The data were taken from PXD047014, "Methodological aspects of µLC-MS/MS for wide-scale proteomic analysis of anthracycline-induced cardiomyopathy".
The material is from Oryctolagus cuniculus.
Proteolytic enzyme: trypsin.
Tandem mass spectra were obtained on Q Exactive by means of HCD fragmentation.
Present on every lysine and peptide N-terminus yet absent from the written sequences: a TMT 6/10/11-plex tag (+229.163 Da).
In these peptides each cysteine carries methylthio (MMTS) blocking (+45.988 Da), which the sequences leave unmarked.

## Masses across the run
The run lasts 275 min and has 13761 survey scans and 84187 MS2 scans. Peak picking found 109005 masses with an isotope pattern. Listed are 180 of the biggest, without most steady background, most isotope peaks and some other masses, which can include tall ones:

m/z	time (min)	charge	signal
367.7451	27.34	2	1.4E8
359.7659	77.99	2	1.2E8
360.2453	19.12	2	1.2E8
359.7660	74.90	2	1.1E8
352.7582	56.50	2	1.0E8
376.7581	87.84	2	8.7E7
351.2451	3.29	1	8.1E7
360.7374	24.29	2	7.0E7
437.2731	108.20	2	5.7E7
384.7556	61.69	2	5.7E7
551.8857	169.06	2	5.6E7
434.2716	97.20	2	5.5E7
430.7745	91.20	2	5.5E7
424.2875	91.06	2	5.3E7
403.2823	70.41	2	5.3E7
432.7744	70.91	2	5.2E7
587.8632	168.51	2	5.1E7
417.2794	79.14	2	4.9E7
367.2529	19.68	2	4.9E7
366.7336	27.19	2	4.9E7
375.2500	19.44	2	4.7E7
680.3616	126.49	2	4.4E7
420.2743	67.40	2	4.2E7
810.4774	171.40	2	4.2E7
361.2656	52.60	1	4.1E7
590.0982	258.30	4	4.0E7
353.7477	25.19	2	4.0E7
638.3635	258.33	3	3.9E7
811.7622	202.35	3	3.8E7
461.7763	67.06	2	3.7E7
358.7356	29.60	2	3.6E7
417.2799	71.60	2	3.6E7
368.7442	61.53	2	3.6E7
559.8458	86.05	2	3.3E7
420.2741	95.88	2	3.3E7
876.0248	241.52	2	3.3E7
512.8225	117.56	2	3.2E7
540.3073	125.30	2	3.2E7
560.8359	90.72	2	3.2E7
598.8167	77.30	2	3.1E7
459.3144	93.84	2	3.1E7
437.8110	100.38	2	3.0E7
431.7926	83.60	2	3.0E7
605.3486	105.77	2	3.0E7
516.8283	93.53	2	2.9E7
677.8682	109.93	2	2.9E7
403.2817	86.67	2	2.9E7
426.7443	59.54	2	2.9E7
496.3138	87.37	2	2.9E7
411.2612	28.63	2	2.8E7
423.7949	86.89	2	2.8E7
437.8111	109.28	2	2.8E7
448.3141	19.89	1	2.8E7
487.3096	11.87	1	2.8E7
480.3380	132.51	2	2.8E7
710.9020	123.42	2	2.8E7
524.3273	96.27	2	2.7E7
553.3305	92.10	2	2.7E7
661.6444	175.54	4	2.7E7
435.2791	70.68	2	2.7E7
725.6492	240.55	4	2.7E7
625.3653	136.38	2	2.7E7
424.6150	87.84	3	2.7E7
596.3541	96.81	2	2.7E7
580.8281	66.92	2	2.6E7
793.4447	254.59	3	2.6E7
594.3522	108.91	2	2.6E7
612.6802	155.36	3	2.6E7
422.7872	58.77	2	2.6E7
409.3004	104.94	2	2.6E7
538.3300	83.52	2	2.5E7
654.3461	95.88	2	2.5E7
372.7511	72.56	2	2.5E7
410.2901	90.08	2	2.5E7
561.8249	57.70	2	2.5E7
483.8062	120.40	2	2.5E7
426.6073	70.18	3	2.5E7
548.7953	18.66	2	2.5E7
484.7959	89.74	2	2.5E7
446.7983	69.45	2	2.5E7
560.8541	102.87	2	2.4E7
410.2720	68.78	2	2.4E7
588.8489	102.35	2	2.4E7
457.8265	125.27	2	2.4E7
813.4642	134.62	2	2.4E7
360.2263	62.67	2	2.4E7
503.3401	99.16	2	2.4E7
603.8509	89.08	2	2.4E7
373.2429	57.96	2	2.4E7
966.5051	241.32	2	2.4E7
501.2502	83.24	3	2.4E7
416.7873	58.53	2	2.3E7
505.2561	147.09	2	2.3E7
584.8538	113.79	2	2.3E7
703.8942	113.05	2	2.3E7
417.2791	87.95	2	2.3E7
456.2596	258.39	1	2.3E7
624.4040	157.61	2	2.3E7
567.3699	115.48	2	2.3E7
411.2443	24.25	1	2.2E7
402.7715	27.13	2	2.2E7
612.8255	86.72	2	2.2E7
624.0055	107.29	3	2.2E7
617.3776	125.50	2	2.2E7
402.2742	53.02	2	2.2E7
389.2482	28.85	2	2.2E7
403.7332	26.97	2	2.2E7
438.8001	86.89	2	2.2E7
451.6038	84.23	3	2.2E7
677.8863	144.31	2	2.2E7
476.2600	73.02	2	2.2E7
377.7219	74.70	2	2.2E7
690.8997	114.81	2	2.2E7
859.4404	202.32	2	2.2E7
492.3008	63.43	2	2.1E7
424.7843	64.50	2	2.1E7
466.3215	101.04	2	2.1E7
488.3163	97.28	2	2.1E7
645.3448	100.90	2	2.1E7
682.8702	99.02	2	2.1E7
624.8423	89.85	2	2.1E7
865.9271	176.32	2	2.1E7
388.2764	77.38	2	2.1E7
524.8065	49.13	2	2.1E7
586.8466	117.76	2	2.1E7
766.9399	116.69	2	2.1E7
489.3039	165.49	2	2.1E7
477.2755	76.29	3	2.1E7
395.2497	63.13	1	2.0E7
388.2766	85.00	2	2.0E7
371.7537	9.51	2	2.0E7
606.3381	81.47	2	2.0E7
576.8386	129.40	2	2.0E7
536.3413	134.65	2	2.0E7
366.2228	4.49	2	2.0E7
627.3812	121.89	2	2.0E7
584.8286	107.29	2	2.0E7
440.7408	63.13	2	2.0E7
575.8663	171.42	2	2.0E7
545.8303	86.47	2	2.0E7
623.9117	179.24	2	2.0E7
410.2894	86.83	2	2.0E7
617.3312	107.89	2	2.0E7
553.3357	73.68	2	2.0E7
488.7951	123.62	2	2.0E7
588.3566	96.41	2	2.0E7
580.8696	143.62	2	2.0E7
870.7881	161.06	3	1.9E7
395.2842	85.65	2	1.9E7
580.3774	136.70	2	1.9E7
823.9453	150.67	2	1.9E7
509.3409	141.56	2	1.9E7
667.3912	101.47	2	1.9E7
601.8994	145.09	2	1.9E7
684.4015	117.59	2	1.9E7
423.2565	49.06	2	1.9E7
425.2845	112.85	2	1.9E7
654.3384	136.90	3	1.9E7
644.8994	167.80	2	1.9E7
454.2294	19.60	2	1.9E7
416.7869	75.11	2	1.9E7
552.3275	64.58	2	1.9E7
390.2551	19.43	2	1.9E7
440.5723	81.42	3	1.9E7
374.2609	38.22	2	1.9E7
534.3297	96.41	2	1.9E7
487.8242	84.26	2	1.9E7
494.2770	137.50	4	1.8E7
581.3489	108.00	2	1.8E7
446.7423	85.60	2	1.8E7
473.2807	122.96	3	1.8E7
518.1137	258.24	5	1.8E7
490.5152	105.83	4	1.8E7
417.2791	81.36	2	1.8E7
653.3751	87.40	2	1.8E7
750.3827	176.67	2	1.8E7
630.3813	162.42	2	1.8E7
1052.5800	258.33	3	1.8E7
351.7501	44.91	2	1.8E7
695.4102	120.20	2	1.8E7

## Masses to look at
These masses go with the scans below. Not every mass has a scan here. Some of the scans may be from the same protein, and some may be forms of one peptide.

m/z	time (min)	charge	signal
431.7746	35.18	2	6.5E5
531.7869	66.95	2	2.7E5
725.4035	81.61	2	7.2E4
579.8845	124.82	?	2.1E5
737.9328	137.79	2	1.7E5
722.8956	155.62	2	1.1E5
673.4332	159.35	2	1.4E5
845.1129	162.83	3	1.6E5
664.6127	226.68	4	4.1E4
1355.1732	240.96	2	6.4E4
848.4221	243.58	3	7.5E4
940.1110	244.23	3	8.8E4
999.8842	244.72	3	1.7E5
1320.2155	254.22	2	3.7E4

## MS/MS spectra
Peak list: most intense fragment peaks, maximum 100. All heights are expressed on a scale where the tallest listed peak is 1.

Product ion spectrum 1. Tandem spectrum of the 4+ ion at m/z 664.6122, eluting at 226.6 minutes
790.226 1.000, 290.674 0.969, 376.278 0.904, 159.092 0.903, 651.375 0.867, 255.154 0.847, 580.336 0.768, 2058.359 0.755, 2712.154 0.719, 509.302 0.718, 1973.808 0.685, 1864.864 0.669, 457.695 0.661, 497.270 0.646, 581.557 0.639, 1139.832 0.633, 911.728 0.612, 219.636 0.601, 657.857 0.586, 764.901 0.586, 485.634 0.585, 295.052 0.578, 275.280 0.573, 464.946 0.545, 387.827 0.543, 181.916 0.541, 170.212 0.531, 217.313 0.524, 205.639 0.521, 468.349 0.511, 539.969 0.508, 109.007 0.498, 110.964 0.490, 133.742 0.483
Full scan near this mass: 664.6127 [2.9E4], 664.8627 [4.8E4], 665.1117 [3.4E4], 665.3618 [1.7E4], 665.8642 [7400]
Candidates:
* AHAAAQVDAWQQLQTFFHK: 0.90
From: Acyl-CoA thioesterase 4 (LOC100344509, G1SQ49)
Peak labels: 290.674: b4++; 376.278: y1; 159.092: W immonium; 651.375: b5; 255.154: b3++; 580.336: b4; 509.302: b3; 497.270: b8++; 219.636: b2++

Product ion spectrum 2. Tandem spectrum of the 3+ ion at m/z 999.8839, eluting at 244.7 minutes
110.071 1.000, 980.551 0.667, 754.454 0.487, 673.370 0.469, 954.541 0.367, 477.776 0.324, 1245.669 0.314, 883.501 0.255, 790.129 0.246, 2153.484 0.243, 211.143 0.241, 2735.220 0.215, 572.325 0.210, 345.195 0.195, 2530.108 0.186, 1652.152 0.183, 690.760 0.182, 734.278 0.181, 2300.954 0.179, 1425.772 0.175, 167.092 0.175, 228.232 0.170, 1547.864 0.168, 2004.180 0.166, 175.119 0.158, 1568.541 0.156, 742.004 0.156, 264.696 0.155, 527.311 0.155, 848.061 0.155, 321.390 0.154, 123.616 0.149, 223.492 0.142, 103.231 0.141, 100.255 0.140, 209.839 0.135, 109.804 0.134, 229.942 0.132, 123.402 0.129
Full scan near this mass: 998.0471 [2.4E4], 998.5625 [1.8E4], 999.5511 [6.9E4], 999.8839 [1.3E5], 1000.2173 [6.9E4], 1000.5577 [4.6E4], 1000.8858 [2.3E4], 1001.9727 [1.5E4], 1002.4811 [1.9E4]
Candidates:
* DVQTPLAVELEVLDGHAPEPGQLLAR with an M+1 precursor: 0.90
From: Acyl-CoA thioesterase 4 (LOC100344509, G1SQ49)
Peak labels: 110.071: H immonium; 980.551: y9; 754.454: y7; 673.370: b4; 954.541: b7; 1245.669: y12; 883.501: b6; 211.143: int PL; 572.325: b3; 345.195: b1; 175.119: y1

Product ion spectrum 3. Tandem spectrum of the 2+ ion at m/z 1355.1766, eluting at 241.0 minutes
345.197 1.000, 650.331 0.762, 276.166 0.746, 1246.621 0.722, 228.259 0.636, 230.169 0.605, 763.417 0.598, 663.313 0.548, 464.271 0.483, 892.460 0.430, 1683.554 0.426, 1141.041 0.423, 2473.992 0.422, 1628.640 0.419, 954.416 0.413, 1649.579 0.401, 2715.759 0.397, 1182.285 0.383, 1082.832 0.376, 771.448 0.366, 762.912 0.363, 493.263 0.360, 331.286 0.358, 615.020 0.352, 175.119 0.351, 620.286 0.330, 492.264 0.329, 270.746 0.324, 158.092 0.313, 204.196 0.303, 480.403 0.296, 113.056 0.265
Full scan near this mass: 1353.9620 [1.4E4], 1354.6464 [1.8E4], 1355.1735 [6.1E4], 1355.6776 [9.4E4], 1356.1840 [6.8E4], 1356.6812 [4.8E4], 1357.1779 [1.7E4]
Candidates:
* DFSALESQLQDTQELLQEETR: 0.90
From: Myosin-9 (MYH9, G1SL68)
Peak labels: 345.197: b1; 650.331: b4; 276.166: y2; 1246.621: y10; 230.169: intact tag; 763.417: b5; 464.271: a2; 892.460: b6; 175.119: y1; 492.264: b2; 158.092: y1-NH3

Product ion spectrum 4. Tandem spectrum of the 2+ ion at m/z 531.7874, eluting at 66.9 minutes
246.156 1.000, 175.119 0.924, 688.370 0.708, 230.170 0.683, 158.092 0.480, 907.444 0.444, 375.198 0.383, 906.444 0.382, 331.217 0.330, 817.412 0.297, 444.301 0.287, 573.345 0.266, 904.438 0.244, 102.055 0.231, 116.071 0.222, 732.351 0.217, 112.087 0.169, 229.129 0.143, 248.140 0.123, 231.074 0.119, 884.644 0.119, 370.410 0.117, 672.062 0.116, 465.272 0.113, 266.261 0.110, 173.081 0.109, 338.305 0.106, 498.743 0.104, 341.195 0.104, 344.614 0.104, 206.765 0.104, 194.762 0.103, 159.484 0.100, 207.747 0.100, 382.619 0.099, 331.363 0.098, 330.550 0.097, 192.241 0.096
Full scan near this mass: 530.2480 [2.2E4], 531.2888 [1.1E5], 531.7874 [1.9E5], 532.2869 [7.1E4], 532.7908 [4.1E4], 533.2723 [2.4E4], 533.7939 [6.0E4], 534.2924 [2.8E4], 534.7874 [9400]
Candidates:
* TLEDEAR: 0.99
From: Myosin-9 (MYH9, G1SL68)
Peak labels: 246.156: y2; 175.119: y1; 688.370: b4; 230.170: intact tag; 158.092: y1-NH3; 375.198: y3; 331.217: b1; 817.412: b5; 444.301: b2; 573.345: b3; 102.055: E immonium; 732.351: y6; 112.087: R-NH3 immonium; 229.129: y2-NH3

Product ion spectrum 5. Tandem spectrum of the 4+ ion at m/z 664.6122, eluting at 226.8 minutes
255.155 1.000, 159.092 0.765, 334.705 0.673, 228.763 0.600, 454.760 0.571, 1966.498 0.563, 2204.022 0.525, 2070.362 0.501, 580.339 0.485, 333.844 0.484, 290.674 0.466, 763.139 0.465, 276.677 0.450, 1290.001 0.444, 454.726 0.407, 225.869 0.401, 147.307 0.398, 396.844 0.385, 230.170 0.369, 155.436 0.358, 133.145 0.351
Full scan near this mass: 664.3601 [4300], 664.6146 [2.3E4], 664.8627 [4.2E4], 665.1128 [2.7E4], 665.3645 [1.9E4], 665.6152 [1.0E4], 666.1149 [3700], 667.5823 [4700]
The same precursor as scan 1 and at about the same time. The peaks in common include that scan's b3++, b4 and b4++.
Candidates:
* AHAAAQVDAWQQLQTFFHK: 0.60
From: Acyl-CoA thioesterase 4 (LOC100344509, G1SQ49), if the peptide is right
Peak labels: 255.155: b3++; 159.092: W immonium; 454.760: y5++; 580.339: b4; 290.674: b4++; 230.170: intact tag

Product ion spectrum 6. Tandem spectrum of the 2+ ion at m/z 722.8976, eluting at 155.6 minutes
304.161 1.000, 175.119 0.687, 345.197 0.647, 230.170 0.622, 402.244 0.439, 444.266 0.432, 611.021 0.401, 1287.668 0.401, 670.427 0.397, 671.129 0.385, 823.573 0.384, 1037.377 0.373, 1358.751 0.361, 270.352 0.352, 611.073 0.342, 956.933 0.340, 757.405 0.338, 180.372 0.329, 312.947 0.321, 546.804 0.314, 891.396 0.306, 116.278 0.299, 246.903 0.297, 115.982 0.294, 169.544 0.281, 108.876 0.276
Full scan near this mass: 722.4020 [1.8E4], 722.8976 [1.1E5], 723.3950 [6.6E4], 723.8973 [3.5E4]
Candidates:
* DVLLQVEDER: 0.80
From: Myosin-9 (MYH9, G1SL68), if the peptide is right
Peak labels: 304.161: y2; 175.119: y1; 345.197: b1; 230.170: intact tag; 444.266: b2; 670.427: b4

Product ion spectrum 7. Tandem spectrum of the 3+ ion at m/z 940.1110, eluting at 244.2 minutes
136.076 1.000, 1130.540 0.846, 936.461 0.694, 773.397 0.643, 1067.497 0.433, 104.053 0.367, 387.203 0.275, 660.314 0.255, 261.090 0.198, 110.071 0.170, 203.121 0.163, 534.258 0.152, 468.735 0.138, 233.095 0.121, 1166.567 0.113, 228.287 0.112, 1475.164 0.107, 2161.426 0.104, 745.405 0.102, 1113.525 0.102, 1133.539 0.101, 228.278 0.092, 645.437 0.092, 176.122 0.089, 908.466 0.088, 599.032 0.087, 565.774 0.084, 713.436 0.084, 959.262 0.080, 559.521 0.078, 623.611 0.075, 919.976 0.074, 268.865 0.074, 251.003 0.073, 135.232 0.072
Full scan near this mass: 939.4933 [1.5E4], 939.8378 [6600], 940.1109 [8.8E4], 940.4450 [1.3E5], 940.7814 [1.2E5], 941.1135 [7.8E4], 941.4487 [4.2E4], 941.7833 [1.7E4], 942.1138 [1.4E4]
Candidates:
* DNSNLYMVMEYVPGGEMFSHLR: 0.90
From: cAMP-dependent protein kinase catalytic subunit beta (PRKACB, A0A5F9CSP7)
Peak labels: 136.076: Y immonium; 1130.540: y10; 936.461: b6; 773.397: b5; 1067.497: b7; 104.053: M immonium; 660.314: b4; 261.090: int ME; 110.071: H immonium; 233.095: int ME-CO; 1166.567: b8; 745.405: a5; 1113.525: y10-NH3; 908.466: a6; 565.774: y10++

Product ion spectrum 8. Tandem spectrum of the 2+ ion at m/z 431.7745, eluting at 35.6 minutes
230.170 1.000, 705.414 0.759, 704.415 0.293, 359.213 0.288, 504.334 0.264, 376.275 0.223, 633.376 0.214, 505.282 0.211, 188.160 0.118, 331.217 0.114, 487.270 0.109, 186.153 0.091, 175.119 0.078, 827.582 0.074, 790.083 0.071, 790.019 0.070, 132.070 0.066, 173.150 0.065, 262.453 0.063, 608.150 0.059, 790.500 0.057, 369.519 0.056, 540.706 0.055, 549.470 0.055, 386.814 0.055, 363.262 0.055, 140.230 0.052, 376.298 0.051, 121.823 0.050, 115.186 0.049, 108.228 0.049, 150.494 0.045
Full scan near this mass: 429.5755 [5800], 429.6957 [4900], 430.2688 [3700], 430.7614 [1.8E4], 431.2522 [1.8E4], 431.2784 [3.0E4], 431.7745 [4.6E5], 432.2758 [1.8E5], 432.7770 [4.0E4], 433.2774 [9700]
Candidates: no confident match

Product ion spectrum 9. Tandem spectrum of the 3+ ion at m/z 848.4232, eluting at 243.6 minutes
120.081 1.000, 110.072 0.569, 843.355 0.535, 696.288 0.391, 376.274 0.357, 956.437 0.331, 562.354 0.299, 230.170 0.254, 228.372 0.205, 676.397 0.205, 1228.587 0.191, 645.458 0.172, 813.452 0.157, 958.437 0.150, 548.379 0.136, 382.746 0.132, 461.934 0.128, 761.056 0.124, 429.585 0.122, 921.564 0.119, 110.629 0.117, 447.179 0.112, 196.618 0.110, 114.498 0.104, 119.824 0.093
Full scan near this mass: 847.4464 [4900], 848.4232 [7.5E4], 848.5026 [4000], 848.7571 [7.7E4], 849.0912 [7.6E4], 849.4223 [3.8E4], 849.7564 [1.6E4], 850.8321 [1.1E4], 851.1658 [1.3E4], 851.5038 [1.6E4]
Candidates:
* SECTFLFLVGQDDHNWK: 0.99
From: Acyl-CoA thioesterase 4 (LOC100344509, G1SQ49)
Peak labels: 120.081: F immonium; 110.072: H immonium; 843.355: b5; 696.288: b4; 376.274: y1; 956.437: b6; 562.354: y2; 230.170: intact tag; 676.397: y3; 1228.587: y8; 813.452: y4

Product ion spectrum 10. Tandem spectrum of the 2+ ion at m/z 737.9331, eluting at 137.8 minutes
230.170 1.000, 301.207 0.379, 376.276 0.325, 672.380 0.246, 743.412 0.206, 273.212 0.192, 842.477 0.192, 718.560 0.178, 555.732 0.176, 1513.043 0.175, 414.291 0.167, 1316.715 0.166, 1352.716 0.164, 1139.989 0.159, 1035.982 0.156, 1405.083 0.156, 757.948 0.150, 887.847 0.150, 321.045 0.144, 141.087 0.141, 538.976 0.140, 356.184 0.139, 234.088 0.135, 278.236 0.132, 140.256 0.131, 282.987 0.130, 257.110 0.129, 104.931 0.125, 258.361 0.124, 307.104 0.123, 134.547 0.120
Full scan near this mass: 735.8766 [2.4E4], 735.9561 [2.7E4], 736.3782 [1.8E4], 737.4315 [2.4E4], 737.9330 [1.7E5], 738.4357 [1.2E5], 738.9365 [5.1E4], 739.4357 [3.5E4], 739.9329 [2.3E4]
Candidates:
* ALEEAVEQK: 0.99
From: Myosin-9 (MYH9, G1SL68)
Peak labels: 230.170: intact tag; 301.207: b1; 376.276: y1; 672.380: b4; 743.412: b5; 273.212: a1; 842.477: b6; 414.291: b2

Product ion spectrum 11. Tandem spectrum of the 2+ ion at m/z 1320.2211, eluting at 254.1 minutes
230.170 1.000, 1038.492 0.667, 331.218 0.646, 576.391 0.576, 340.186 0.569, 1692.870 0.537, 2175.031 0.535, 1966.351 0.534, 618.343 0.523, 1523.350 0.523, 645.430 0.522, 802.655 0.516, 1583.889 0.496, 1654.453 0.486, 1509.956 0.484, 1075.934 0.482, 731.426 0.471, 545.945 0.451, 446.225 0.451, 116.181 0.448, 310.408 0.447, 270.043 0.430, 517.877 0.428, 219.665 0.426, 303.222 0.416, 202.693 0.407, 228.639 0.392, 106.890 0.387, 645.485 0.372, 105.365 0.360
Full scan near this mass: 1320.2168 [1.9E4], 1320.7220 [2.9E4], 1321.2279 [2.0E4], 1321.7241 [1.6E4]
Candidates:
* TWTLCGTPEYLAPEIILSK: 0.90
From: cAMP-dependent protein kinase catalytic subunit beta (PRKACB, A0A5F9CSP7)
Peak labels: 230.170: intact tag; 1038.492: b7; 331.218: b1; 576.391: y3; 340.186: int PEI; 618.343: b3; 731.426: b4; 303.222: a1

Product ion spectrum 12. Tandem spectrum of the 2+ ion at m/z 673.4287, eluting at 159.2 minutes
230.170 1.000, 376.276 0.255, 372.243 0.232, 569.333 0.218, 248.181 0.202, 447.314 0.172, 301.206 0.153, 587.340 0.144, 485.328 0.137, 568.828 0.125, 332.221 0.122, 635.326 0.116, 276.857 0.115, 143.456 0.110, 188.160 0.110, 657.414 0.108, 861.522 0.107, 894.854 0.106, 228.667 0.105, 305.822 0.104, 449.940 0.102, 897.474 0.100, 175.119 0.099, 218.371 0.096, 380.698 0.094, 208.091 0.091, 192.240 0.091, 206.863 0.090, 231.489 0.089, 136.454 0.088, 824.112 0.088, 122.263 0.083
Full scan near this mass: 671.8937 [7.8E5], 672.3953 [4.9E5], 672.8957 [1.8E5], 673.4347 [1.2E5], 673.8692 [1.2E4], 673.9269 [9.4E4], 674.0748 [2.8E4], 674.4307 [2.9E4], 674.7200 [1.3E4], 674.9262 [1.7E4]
Candidates:
* AAITALEAK: 0.99
From: Myosin-9 (MYH9, G1SL68)
Peak labels: 230.170: intact tag; 376.276: y1; 372.243: b2; 447.314: y2; 301.206: b1; 485.328: b3; 657.414: b5; 861.522: y6

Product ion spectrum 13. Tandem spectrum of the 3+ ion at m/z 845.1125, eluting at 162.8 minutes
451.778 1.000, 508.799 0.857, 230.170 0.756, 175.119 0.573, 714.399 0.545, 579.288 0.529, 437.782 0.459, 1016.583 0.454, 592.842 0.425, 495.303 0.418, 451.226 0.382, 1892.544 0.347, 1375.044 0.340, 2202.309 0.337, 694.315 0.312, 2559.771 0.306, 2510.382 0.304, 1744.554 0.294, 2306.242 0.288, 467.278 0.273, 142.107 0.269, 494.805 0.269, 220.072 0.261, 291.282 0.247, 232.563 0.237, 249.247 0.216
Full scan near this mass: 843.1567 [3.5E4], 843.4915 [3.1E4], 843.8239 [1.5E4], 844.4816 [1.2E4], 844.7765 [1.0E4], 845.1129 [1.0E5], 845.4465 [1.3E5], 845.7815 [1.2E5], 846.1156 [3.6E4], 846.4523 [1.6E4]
Candidates:
* KWENPAQNTAQLDQFER: 0.90
From: a variant or close relative of cAMP-dependent protein kinase catalytic subunit beta (PRKACB, A0A5F9CSP7)
Peak labels: 451.778: b3++; 508.799: b4++; 230.170: intact tag; 175.119: y1; 579.288: y4; 1016.583: b4; 592.842: b6++; 451.226: y3; 694.315: y5

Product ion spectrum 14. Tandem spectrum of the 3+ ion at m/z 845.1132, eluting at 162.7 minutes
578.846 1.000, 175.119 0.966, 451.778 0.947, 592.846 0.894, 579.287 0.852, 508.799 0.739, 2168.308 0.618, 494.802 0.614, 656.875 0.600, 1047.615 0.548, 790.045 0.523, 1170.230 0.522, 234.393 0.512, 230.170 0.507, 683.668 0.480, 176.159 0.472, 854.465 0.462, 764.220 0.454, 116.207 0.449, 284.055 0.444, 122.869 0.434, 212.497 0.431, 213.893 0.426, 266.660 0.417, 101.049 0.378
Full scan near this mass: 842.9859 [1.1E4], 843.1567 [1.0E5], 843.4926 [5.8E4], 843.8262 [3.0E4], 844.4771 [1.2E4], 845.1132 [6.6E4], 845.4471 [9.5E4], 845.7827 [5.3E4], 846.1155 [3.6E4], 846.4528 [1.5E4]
The same precursor as scan 13 and at about the same time. Shared peaks include that scan's b3++, b4++, b6++, y1 and y4.
Candidates:
* KWENPAQNTAQLDQFER: 0.90
From: a variant or close relative of cAMP-dependent protein kinase catalytic subunit beta (PRKACB, A0A5F9CSP7)
Peak labels: 175.119: y1; 451.778: b3++; 592.846: b6++; 579.287: y4; 508.799: b4++; 656.875: b7++; 230.170: intact tag

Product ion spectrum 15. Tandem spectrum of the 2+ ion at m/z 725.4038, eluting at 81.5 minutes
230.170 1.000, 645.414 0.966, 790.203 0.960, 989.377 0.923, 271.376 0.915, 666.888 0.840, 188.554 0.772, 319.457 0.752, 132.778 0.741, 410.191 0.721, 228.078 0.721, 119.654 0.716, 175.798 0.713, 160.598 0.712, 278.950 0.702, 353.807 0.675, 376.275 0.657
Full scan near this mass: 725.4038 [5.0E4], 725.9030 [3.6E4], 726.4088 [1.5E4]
Candidates: unidentified

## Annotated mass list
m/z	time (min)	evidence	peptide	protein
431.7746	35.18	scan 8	unlabelled	-
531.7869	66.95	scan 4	TLEDEAR	MYH9
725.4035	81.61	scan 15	unlabelled	-
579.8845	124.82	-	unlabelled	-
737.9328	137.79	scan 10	ALEEAVEQK	MYH9
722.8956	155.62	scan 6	DVLLQVEDER (uncertain)	MYH9, if the peptide is right
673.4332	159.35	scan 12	AAITALEAK	MYH9
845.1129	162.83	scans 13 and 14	KWENPAQNTAQLDQFER	a variant or close relative of PRKACB
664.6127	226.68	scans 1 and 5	AHAAAQVDAWQQLQTFFHK	Acyl-CoA thioesterase 4 (G1SQ49)
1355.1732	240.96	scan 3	DFSALESQLQDTQELLQEETR	MYH9
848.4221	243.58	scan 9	SECTFLFLVGQDDHNWK	Acyl-CoA thioesterase 4 (G1SQ49)
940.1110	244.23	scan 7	DNSNLYMVMEYVPGGEMFSHLR	PRKACB
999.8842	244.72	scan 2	DVQTPLAVELEVLDGHAPEPGQLLAR with an M+1 precursor	Acyl-CoA thioesterase 4 (G1SQ49)
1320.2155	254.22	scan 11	TWTLCGTPEYLAPEIILSK	PRKACB

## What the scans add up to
- Scans 1, 2 and 9: 3 peptides of Acyl-CoA thioesterase 4 (LOC100344509, G1SQ49). These scans cover residues 122-147, 339-355 and 415-433 of its 446 residues. Scan 5 may belong here too.
- Scans 3, 4, 10 and 12: 4 peptides of Myosin-9 (MYH9, G1SL68). These scans cover residues 1175-1181, 1302-1322, 1484-1492 and 1767-1775 of its 1920 residues. Scan 6 may belong here too.
- Scans 7, 11, 13 and 14: 3 peptides of cAMP-dependent protein kinase catalytic subunit beta (PRKACB, A0A5F9CSP7) or of its close relatives.